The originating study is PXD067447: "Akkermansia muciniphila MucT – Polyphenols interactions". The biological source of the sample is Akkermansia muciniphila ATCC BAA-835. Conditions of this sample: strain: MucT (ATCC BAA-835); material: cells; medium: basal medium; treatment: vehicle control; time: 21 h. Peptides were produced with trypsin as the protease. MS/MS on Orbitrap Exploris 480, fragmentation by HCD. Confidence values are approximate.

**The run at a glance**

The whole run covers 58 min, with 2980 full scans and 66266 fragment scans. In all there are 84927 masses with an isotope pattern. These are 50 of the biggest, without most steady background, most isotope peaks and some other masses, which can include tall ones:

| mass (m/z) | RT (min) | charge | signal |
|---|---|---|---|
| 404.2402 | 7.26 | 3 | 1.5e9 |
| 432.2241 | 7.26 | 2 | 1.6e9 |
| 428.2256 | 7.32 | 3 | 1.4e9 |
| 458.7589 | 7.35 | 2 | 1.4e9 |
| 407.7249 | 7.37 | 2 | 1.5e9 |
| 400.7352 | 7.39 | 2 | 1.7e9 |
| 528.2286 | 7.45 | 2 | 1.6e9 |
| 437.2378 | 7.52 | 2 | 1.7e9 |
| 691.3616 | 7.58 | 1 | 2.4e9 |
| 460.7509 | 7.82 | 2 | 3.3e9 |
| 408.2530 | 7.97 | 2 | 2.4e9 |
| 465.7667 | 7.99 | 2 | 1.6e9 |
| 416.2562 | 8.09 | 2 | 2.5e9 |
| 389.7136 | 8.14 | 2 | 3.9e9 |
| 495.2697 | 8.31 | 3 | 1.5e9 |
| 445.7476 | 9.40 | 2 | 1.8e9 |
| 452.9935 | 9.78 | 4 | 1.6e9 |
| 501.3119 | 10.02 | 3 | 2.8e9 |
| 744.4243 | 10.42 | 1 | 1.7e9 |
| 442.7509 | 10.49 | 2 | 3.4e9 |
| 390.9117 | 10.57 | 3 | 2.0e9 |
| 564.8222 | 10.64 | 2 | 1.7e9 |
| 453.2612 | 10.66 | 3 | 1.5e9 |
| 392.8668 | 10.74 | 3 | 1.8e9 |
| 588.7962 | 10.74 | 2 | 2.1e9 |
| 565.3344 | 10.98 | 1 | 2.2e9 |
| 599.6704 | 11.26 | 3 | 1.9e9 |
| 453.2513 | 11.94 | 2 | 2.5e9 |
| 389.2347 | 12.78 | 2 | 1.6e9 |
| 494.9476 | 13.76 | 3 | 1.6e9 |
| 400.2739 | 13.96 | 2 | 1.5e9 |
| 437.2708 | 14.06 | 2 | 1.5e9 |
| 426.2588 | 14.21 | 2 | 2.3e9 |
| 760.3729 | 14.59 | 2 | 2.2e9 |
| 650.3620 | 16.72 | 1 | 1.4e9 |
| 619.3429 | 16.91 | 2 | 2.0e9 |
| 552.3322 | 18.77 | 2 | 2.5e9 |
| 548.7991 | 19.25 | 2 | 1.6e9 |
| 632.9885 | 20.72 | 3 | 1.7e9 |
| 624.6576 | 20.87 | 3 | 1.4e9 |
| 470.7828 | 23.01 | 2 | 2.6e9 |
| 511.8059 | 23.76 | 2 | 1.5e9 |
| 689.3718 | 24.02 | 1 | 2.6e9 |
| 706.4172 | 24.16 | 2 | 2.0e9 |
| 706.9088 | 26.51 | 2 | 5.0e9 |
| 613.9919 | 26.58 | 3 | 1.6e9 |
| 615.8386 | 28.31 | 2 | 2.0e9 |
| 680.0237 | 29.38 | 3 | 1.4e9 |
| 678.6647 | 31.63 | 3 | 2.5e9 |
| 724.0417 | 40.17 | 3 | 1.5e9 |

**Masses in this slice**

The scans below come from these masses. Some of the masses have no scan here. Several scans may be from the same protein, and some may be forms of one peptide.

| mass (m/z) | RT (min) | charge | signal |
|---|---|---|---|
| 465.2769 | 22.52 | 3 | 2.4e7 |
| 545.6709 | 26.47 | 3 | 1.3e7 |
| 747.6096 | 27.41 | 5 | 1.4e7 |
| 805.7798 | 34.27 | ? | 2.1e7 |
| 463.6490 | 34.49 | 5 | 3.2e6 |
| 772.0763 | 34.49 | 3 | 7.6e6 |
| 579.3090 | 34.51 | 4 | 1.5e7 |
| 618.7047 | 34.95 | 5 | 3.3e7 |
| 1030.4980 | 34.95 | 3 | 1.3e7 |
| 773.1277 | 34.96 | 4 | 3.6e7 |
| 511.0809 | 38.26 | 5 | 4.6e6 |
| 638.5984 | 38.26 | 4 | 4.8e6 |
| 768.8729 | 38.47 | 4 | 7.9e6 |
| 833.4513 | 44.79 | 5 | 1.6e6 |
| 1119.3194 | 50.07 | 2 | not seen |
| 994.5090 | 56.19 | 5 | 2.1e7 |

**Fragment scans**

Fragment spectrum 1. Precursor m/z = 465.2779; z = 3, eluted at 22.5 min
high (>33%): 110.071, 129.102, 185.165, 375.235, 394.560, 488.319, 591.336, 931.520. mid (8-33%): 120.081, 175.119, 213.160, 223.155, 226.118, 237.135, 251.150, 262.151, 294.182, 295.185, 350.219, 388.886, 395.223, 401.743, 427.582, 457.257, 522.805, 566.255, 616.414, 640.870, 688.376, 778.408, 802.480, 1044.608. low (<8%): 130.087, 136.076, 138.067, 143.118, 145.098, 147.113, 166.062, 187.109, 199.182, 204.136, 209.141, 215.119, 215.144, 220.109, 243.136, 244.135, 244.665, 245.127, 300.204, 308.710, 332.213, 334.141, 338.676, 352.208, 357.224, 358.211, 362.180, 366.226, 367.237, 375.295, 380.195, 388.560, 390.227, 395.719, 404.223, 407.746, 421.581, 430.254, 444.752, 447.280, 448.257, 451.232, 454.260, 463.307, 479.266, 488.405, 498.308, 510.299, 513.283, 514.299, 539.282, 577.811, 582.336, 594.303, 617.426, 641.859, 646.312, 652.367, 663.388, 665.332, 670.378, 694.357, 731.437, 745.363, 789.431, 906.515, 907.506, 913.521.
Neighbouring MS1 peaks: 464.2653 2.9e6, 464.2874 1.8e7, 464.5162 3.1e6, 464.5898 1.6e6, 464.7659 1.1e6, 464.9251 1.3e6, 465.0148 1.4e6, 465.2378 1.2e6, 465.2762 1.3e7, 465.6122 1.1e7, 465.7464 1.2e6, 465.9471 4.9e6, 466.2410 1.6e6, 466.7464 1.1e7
Labelled peaks: 175.119 = y(1) +R, 262.151 = y(2) +S, 375.235 = y(3) +I, 488.319 = y(4) +L, 244.665 = y(4)^2+, 616.414 = y(5) +K, 308.710 = y(5)^2+, 731.437 = y(6) +D, 366.226 = y(6)^2+, 802.480 = y(7) +A, 401.743 = y(7)^2+, 931.520 = y(8) +E, 1044.608 = y(9) +L, 522.805 = y(9)^2+, 591.336 = y(10)^2+ +H, 394.560 = y(10)^3+, 640.870 = y(11)^2+ +V, 427.582 = y(11)^3+, 213.160 = b(2) +IV, 350.219 = b(3) +H, 463.307 = b(4) +L, 663.388 = b(6) +EA, 778.408 = b(7) +D, 906.515 = b(8) +K, 510.299 = b(9)^2+ +L, 245.127 = y(2)-NH3, 357.224 = y(3)-H2O, 358.211 = y(3)-NH3, 913.521 = y(8)-H2O, 457.257 = y(8)-H2O^2+, 514.299 = y(9)-NH3^2+, 582.336 = y(10)-H2O^2+, 332.213 = b(3)-H2O, 444.752 = b(8)-H2O^2+, 185.165 = a(2), 209.141 = internal-VH-CO, 223.155 = internal-HL-CO, 237.135 = internal-VH, 243.136 = internal-LE, 251.150 = internal-HL, 362.180 = internal-HLE-H2O, 380.195 = internal-HLE, 451.232 = internal-HLEA, 110.071 = imm H
Peptide call: IVHLEADKLISR, secure

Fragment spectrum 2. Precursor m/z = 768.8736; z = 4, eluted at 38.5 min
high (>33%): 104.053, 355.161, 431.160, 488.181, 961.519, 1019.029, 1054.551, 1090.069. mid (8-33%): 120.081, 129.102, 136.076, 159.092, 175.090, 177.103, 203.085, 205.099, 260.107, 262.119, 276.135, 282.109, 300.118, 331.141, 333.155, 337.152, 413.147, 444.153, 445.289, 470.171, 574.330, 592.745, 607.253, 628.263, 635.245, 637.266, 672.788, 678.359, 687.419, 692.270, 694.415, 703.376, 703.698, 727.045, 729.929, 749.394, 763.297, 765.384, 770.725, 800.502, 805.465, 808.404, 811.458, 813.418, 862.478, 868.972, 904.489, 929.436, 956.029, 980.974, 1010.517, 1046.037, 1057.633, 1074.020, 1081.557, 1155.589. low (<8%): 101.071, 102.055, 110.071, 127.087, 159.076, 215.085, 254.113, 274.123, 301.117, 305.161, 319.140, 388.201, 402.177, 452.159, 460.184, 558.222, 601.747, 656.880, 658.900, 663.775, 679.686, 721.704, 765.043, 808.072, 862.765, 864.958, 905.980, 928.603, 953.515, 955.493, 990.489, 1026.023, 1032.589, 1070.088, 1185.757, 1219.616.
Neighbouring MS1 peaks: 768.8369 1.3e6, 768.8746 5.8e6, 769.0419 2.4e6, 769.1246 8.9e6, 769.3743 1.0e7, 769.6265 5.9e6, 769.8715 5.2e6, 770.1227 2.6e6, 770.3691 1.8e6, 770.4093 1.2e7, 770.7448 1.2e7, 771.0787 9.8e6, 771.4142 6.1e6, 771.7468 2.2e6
Labelled peaks: 445.289 = y(4), 574.330 = y(5) +E, 687.419 = y(6) +L, 800.502 = y(7) +I, 928.603 = y(8) +K, 1057.633 = y(9) +E, 658.900 = y(11)^2+ +MK, 694.415 = y(12)^2+ +A, 729.929 = y(13)^2+ +A, 811.458 = y(14)^2+ +Y, 868.972 = y(15)^2+ +D, 904.489 = y(16)^2+ +A, 961.519 = y(17)^2+ +N, 1019.029 = y(18)^2+ +D, 679.686 = y(18)^3+, 1054.551 = y(19)^2+ +A, 703.376 = y(19)^3+, 1090.069 = y(20)^2+ +A, 727.045 = y(20)^3+, 1155.589 = y(21)^2+ +M, 770.725 = y(21)^3+, 1219.616 = y(23)^2+ +GA, 813.418 = y(23)^3+, 300.118 = b(3) +[Gln->pyro-Glu]-QST, 431.160 = b(4) +M, 488.181 = b(5) +G, 635.245 = b(6) +F, 692.270 = b(7) +G, 763.297 = b(8) +A, 129.102 = y(1)-H2O, 1010.517 = y(18)-NH3^2+, 1046.037 = y(19)-NH3^2+, 1081.557 = y(20)-NH3^2+, 282.109 = b(3)-H2O, 413.147 = b(4)-H2O, 470.171 = b(5)-H2O, 460.184 = a(5), 607.253 = a(6), 175.090 = internal-AM-CO, 177.103 = internal-GF-CO, 203.085 = internal-AM, 205.099 = internal-GF, 260.107 = internal-GAM, 262.119 = internal-GFG, 274.123 = internal-AMA, 276.135 = internal-FGA, 301.117 = internal-ADN, 333.155 = internal-GFGA, 101.071 = imm Q, 102.055 = imm E, 104.053 = imm M, 120.081 = imm F, 136.076 = imm Y
Peptide call: [Gln->pyro-Glu]-QSTMGFGAMAADNADYAAMKEKILEAARK, secure

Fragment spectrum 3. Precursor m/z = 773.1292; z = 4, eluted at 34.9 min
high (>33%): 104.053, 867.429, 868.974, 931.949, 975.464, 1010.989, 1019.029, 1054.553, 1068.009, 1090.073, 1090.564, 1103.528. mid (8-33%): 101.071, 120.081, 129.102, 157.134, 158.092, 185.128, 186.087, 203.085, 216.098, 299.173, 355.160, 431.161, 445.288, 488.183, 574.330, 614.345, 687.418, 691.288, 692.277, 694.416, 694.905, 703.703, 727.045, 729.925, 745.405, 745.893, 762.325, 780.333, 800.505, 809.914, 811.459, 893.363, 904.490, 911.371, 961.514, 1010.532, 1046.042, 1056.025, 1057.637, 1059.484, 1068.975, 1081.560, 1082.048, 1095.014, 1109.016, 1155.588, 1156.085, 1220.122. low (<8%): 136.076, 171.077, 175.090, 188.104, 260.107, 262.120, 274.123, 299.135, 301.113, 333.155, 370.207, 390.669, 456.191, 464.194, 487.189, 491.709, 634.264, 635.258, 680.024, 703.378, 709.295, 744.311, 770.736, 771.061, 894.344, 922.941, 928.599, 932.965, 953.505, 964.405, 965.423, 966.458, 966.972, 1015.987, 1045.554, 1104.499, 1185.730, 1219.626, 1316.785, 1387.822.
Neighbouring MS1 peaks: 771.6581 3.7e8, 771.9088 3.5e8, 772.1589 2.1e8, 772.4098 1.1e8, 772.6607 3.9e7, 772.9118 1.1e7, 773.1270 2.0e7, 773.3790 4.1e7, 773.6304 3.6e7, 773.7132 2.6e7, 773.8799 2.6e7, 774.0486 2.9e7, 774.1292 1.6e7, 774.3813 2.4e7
Compared with scan 2, this peptide measures about 17.02 Da heavier. Recurring here: scan 2's y(18)^2+, y(19)^2+, y(19)^3+, y(20)^2+, y(20)^3+, y(21)^2+, y(21)^3+ and y(23)^2+. Shifted by that mass: scan 2's b(7) to 709.295, b(8) to 780.333.
Labelled peaks: 445.288 = y(4), 574.330 = y(5) +E, 687.418 = y(6) +L, 800.505 = y(7) +I, 928.599 = y(8) +K, 1057.637 = y(9) +E, 1185.730 = y(10) +K, 1316.785 = y(11) +M, 1387.822 = y(12) +A, 694.416 = y(12)^2+, 729.925 = y(13)^2+ +A, 811.459 = y(14)^2+ +Y, 868.974 = y(15)^2+ +D, 904.490 = y(16)^2+ +A, 961.514 = y(17)^2+ +N, 1019.029 = y(18)^2+ +D, 1054.553 = y(19)^2+ +A, 703.378 = y(19)^3+, 1090.073 = y(20)^2+ +A, 727.045 = y(20)^3+, 1155.588 = y(21)^2+ +M, 770.736 = y(21)^3+, 1219.626 = y(23)^2+ +GA, 216.098 = b(2) +QS, 709.295 = b(7), 780.333 = b(8) +A, 911.371 = b(9) +M, 129.102 = y(1)-H2O, 1010.532 = y(18)-NH3^2+, 1045.554 = y(19)-H2O^2+, 1046.042 = y(19)-NH3^2+, 1081.560 = y(20)-NH3^2+, 299.135 = b(3)-H2O, 431.161 = b(4)-NH3, 487.189 = b(5)-H2O, 488.183 = b(5)-NH3, 634.264 = b(6)-H2O, 635.258 = b(6)-NH3, 691.288 = b(7)-H2O, 692.277 = b(7)-NH3, 762.325 = b(8)-H2O, 893.363 = b(9)-H2O, 894.344 = b(9)-NH3, 964.405 = b(10)-H2O, 101.071 = a(1), 188.104 = a(2), 158.092 = internal-NA-CO, 175.090 = internal-AM-CO, 186.087 = internal-NA, 203.085 = internal-AM, 260.107 = internal-GAM, 262.120 = internal-GFG, 274.123 = internal-AMA, 301.113 = internal-ADN, 333.155 = internal-GFGA, 104.053 = imm M, 120.081 = imm F, 136.076 = imm Y, 1156.085 = y(21)^2+ iso1, 1220.122 = y(23)^2+ iso1
Peptide call: QSTMGFGAMAADNADYAAMKEKILEAARK, secure

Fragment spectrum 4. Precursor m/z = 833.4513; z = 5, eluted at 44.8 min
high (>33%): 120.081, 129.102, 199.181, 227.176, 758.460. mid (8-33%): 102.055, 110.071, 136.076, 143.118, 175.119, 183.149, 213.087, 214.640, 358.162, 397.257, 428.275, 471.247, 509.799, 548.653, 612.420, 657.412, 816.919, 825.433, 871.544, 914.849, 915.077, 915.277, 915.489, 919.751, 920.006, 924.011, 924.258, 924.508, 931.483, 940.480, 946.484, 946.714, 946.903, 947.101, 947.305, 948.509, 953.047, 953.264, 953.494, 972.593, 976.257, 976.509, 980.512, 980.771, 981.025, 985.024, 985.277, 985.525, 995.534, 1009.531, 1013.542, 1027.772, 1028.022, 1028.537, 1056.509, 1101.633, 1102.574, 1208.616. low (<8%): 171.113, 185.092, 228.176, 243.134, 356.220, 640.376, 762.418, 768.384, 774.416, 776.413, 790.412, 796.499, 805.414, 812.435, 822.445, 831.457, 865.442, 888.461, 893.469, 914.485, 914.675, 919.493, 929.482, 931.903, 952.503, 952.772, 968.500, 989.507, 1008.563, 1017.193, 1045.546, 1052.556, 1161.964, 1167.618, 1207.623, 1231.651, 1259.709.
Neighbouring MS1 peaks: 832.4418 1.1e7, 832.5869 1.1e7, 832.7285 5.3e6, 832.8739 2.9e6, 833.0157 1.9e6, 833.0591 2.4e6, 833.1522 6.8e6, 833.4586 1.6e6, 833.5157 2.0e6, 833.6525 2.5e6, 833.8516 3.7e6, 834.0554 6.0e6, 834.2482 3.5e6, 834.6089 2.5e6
Labelled peaks: 397.257 = y(3) +HIK, 657.412 = y(5) +FL, 758.460 = y(6) +T, 871.544 = y(7) +L, 972.593 = y(8) +T, 1101.633 = y(9) +E, 1259.709 = y(11) +GT, 1207.623 = y(22)^2+, 805.414 = y(22)^3+, 919.493 = y(25)^3+ +DVK, 227.176 = b(2) +LL, 356.220 = b(3) +E, 471.247 = b(4) +D, 968.500 = b(9), 924.011 = b(17)^2+, 129.102 = y(1)-H2O, 640.376 = y(5)-NH3, 199.181 = a(2), 358.162 = internal-LED, 102.055 = imm E, 110.071 = imm H, 120.081 = imm F
Peptide call: LLEDPLAESLLRGDVKPGDKIEAVETDGTETLTFLHIK, probable

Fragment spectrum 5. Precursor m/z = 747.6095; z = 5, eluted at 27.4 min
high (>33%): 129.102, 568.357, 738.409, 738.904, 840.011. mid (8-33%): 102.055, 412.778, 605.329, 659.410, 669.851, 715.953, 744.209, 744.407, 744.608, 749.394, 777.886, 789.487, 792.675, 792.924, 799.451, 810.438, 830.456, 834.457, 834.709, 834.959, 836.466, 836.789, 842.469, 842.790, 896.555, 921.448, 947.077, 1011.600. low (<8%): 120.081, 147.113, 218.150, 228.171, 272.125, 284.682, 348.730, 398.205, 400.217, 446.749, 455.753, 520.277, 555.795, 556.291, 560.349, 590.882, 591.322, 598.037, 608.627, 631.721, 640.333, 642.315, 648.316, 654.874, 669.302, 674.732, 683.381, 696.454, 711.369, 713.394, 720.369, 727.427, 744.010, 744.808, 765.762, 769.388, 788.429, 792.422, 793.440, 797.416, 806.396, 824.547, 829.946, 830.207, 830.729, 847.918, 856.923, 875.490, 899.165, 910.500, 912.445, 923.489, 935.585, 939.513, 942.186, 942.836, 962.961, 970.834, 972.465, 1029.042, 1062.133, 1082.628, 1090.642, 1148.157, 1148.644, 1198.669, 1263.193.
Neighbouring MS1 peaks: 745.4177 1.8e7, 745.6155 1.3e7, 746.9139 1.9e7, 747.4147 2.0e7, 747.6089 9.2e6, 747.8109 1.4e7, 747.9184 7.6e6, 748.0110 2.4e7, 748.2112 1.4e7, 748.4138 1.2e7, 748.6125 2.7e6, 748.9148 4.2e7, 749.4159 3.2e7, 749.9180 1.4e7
Labelled peaks: 147.113 = y(1) +K, 568.357 = y(5), 284.682 = y(5)^2+, 696.454 = y(6) +K, 348.730 = y(6)^2+, 824.547 = y(7) +K, 412.778 = y(7)^2+, 590.882 = y(10)^2+ +IKD, 659.410 = y(11)^2+ +H, 715.953 = y(12)^2+ +L, 789.487 = y(13)^2+ +F, 840.011 = y(14)^2+ +T, 560.349 = y(14)^3+, 896.555 = y(15)^2+ +L, 598.037 = y(15)^3+, 947.077 = y(16)^2+ +T, 631.721 = y(16)^3+, 1011.600 = y(17)^2+ +E, 674.732 = y(17)^3+, 1062.133 = y(18)^2+ +T, 1090.642 = y(19)^2+ +G, 727.427 = y(19)^3+, 1148.157 = y(20)^2+ +D, 765.762 = y(20)^3+, 1198.669 = y(21)^2+ +T, 799.451 = y(21)^3+, 1263.193 = y(22)^2+ +E, 842.469 = y(22)^3+, 875.490 = y(23)^3+ +V, 899.165 = y(24)^3+ +A, 942.186 = y(25)^3+ +E, 272.125 = b(3) +GDV, 400.217 = b(4) +K, 797.416 = b(8), 910.500 = b(9) +I, 455.753 = b(9)^2+, 520.277 = b(10)^2+ +E, 555.795 = b(11)^2+ +A, 605.329 = b(12)^2+ +V, 669.851 = b(13)^2+ +E, 720.369 = b(14)^2+ +T, 777.886 = b(15)^2+ +D, 806.396 = b(16)^2+ +G, 856.923 = b(17)^2+ +T, 921.448 = b(18)^2+ +E, 648.316 = b(19)^3+ +T, 970.834 = b(27)^3+, 129.102 = y(1)-H2O, 446.749 = b(9)-H2O^2+, 711.369 = b(14)-H2O^2+, 847.918 = b(17)-H2O^2+, 912.445 = b(18)-H2O^2+, 962.961 = b(19)-H2O^2+, 744.010 = precursor-H2O^5+, 744.209 = precursor-NH3^5+, 228.171 = internal-VK, 398.205 = internal-KPGD, 640.333 = internal-PGDKIE, 102.055 = imm E, 120.081 = imm F, 744.407 = precursor-NH3^5+ iso1, 744.608 = precursor-NH3^5+ iso2, 744.808 = precursor-NH3^5+ iso3
Peptide call: GDVKPGDKIEAVETDGTETLTFLHIKDKKPARPK, secure

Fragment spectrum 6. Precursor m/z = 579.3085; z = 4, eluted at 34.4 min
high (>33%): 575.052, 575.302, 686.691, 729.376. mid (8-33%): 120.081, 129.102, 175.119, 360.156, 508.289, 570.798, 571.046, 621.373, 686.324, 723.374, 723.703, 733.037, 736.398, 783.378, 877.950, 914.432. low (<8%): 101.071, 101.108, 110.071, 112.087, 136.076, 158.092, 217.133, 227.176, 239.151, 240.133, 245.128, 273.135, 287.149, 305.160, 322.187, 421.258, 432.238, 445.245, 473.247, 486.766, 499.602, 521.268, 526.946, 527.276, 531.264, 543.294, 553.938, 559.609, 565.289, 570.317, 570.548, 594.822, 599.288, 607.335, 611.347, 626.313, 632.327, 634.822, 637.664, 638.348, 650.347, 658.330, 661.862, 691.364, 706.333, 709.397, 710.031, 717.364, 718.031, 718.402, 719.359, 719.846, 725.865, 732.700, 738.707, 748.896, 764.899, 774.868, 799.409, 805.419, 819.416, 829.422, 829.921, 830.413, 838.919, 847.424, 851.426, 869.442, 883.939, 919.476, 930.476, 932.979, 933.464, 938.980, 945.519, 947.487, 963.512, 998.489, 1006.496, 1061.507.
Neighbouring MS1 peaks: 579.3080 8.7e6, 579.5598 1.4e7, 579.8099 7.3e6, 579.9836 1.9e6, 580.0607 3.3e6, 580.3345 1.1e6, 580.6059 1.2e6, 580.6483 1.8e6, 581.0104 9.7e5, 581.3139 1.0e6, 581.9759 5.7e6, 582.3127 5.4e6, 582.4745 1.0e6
Labelled peaks: 175.119 = y(1) +R, 322.187 = y(2) +F, 421.258 = y(3) +V, 508.289 = y(4) +S, 621.373 = y(5) +I, 736.398 = y(6) +D, 851.426 = y(7) +D, 998.489 = y(8) +F, 634.822 = y(10)^2+ +NR, 691.364 = y(11)^2+ +L, 764.899 = y(12)^2+ +F, 829.422 = y(13)^2+ +E, 877.950 = y(14)^2+ +P, 637.664 = y(15)^3+ +R, 686.691 = y(16)^3+ +F, 729.376 = y(17)^3+ +Q, 526.946 = b(12)^3+, 847.424 = b(13)^2+ +D, 565.289 = b(13)^3+, 947.487 = b(15)^2+ +IS, 158.092 = y(1)-NH3, 305.160 = y(2)-NH3, 626.313 = y(10)-NH3^2+, 869.442 = y(14)-NH3^2+, 239.151 = b(2)-H2O, 240.133 = b(2)-NH3, 120.081 = b(2)-H2O^2+, 650.347 = b(10)-NH3^2+, 838.919 = b(13)-NH3^2+, 938.980 = b(15)-NH3^2+, 101.108 = a(1), 575.052 = precursor-NH3^4+, 432.238 = internal-QFR, 101.071 = imm Q, 112.087 = imm R-NH3, 527.276 = b(12)^3+ iso1, 575.302 = precursor-NH3^4+ iso1, 829.921 = y(13)^2+ iso1
Peptide call: KQFRPEFLNRFDDISVFR, secure

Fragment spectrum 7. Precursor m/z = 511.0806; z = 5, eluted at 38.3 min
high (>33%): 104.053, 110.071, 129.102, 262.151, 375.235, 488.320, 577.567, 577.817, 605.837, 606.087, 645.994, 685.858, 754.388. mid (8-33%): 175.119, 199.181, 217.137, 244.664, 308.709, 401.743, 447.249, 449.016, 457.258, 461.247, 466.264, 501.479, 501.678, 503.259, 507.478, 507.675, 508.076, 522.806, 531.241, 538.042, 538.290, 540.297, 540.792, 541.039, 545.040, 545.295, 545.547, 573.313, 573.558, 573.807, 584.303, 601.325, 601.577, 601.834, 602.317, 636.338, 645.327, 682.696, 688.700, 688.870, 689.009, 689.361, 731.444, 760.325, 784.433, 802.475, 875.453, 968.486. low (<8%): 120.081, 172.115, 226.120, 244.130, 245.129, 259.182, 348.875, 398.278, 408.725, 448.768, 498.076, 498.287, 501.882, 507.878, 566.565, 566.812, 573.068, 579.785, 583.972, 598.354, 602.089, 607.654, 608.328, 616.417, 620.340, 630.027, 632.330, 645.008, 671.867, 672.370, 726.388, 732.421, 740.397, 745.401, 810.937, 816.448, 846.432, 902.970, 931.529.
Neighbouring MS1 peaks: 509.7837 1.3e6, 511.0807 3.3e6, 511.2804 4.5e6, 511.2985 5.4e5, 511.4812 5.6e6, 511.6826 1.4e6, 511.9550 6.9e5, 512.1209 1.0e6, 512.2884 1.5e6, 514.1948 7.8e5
Relative to scan 1, this peptide measures about 1157.55 Da heavier. Recurring here: that scan's y(4)^2+, y(5), y(5)^2+, y(6), y(7), y(7)^2+, y(8) and y(9)^2+.
Labelled peaks: 175.119 = y(1) +R, 262.151 = y(2) +S, 375.235 = y(3) +I, 488.320 = y(4) +L, 244.664 = y(4)^2+, 616.417 = y(5) +K, 308.709 = y(5)^2+, 731.444 = y(6) +D, 802.475 = y(7) +A, 401.743 = y(7)^2+, 931.529 = y(8) +E, 466.264 = y(8)^2+, 522.806 = y(9)^2+ +L, 348.875 = y(9)^3+, 245.129 = b(2) +ML, 760.325 = b(6), 579.785 = b(9)^2+ +LER, 685.858 = b(11)^2+ +IV, 754.388 = b(12)^2+ +H, 503.259 = b(12)^3+, 810.937 = b(13)^2+ +L, 875.453 = b(14)^2+ +E, 583.972 = b(14)^3+, 607.654 = b(15)^3+ +A, 968.486 = b(16)^2+ +D, 645.994 = b(16)^3+, 688.700 = b(17)^3+ +K, 726.388 = b(18)^3+ +L, 457.258 = y(8)-H2O^2+, 217.137 = a(2), 507.478 = precursor-H2O^5+, 507.675 = precursor-NH3^5+, 244.130 = internal-DK, 104.053 = imm M, 110.071 = imm H, 507.878 = precursor-NH3^5+ iso1, 508.076 = precursor-NH3^5+ iso2, 584.303 = b(14)^3+ iso1
Peptide call: MLERDDLERIVHLEADKLISR, secure

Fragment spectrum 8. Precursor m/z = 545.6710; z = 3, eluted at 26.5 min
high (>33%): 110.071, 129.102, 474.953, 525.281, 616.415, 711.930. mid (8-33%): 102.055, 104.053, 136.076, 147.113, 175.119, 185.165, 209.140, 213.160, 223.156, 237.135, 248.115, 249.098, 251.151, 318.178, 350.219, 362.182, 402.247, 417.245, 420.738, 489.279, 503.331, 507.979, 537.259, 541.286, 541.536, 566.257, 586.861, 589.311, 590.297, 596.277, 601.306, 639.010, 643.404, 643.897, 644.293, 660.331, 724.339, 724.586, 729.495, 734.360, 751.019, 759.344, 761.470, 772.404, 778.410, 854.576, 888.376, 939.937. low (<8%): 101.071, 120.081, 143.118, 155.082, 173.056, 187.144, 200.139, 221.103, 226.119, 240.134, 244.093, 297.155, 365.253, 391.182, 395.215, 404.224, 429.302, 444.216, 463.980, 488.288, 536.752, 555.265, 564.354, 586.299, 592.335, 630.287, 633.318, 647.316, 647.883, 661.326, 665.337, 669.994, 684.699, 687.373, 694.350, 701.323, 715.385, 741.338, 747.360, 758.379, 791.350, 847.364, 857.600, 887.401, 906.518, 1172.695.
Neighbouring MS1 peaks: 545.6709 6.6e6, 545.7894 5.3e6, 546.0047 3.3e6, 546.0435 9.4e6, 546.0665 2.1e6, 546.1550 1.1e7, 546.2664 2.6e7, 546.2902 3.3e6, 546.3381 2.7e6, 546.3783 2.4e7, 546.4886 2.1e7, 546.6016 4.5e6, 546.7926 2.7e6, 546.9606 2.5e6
Relative to scan 1, the neutral mass is about 241.18 Da heavier. Shared peaks include scan 1's b(2), b(3), b(7) and b(8). Shifted by that mass, divided by the ion's charge: that scan's y(2) to 503.331 (y(4) here), y(3) to 616.415 (y(5) here), y(4) to 729.495 (y(6) here), y(4)^2+ to 365.253 (y(6)^2+ here), y(5) to 857.600 (y(7) here).
Labelled peaks: 147.113 = y(1) +K, 503.331 = y(4) +SRL, 616.415 = y(5) +I, 729.495 = y(6) +L, 365.253 = y(6)^2+, 857.600 = y(7) +K, 429.302 = y(7)^2+, 1172.695 = y(10) +EAD, 586.861 = y(10)^2+, 643.404 = y(11)^2+ +L, 711.930 = y(12)^2+ +H, 474.953 = y(12)^3+, 761.470 = y(13)^2+ +V, 507.979 = y(13)^3+, 213.160 = b(2) +IV, 350.219 = b(3) +H, 592.335 = b(5) +LE, 778.410 = b(7) +AD, 906.518 = b(8) +K, 129.102 = y(1)-H2O, 200.139 = y(3)-NH3^2+, 185.165 = a(2), 564.354 = a(5), 102.055 = imm E, 110.071 = imm H
Peptide call: IVHLEADKLISRLK, secure

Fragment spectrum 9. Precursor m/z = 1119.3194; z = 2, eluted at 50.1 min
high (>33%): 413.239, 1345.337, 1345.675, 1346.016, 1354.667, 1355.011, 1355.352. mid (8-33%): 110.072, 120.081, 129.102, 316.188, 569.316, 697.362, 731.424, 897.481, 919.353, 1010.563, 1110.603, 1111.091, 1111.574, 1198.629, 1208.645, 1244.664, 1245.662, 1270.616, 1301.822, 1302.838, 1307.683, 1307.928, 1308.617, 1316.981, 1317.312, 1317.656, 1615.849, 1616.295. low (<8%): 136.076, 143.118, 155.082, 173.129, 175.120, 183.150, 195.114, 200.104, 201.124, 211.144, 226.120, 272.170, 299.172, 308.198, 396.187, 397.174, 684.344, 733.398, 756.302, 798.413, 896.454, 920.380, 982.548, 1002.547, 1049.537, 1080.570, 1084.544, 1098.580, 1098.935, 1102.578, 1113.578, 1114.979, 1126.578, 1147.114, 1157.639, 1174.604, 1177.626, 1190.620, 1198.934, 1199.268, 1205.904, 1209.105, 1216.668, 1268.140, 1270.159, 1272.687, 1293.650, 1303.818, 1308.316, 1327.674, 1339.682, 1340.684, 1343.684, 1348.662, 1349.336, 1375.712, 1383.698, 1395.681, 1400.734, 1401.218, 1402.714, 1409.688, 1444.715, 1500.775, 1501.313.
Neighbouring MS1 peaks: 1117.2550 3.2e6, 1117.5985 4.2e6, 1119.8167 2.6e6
Labelled peaks: none made
Peptide call: none found

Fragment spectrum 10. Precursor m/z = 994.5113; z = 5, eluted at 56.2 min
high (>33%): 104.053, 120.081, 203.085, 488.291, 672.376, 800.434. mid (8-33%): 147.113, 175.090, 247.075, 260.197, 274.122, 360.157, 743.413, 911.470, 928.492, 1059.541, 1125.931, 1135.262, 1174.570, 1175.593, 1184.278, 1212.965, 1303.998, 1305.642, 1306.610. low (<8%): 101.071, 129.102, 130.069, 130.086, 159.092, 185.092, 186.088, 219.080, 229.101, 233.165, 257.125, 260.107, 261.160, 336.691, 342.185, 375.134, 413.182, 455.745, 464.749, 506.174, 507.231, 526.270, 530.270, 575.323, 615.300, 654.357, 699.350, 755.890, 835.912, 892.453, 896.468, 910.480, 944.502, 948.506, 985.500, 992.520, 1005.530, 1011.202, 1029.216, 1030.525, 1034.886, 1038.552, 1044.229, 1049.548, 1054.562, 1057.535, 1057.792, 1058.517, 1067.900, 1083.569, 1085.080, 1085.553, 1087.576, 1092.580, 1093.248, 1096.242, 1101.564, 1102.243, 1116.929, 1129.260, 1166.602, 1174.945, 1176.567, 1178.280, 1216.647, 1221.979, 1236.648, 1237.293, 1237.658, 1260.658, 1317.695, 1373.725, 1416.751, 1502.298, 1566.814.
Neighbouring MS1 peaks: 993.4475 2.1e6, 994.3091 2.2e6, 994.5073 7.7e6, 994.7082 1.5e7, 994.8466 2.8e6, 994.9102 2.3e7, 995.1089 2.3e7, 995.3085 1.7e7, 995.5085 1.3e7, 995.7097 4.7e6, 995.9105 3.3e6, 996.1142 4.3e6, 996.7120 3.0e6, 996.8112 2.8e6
Labelled peaks: none made
Peptide call: no confident match

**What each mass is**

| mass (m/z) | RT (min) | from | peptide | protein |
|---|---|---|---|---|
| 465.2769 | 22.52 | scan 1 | IVHLEADKLISR | ATPase AAA-2 domain protein (B2ULB6) |
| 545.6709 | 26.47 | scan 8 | IVHLEADKLISRLK | ATPase AAA-2 domain protein (B2ULB6) |
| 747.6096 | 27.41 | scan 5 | GDVKPGDKIEAVETDGTETLTFLHIKDKKPARPK | ATPase AAA-2 domain protein (B2ULB6) |
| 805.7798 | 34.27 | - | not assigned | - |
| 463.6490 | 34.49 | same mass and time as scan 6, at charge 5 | KQFRPEFLNRFDDISVFR | ATPase AAA-2 domain protein (B2ULB6) |
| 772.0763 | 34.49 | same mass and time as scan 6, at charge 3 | KQFRPEFLNRFDDISVFR | ATPase AAA-2 domain protein (B2ULB6) |
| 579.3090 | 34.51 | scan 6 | KQFRPEFLNRFDDISVFR | ATPase AAA-2 domain protein (B2ULB6) |
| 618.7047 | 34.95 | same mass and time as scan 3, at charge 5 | QSTMGFGAMAADNADYAAMKEKILEAARK | ATPase AAA-2 domain protein (B2ULB6) |
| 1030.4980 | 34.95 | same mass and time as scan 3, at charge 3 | QSTMGFGAMAADNADYAAMKEKILEAARK | ATPase AAA-2 domain protein (B2ULB6) |
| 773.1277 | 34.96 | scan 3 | QSTMGFGAMAADNADYAAMKEKILEAARK | ATPase AAA-2 domain protein (B2ULB6) |
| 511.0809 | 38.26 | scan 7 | MLERDDLERIVHLEADKLISR | ATPase AAA-2 domain protein (B2ULB6) |
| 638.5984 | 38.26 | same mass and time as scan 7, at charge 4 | MLERDDLERIVHLEADKLISR | ATPase AAA-2 domain protein (B2ULB6) |
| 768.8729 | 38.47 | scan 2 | [Gln->pyro-Glu]-QSTMGFGAMAADNADYAAMKEKILEAARK | ATPase AAA-2 domain protein (B2ULB6) |
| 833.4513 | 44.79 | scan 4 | LLEDPLAESLLRGDVKPGDKIEAVETDGTETLTFLHIK | ATPase AAA-2 domain protein (B2ULB6) |
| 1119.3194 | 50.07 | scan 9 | not assigned | - |
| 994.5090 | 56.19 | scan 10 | not assigned | - |

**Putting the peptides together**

- Scans 1, 2, 3, 4, 5, 6, 7 and 8: 7 peptides of ATPase AAA-2 domain protein (Amuc_0059, B2ULB6). These scans cover residues 697-765 and 802-847 of its 860 residues.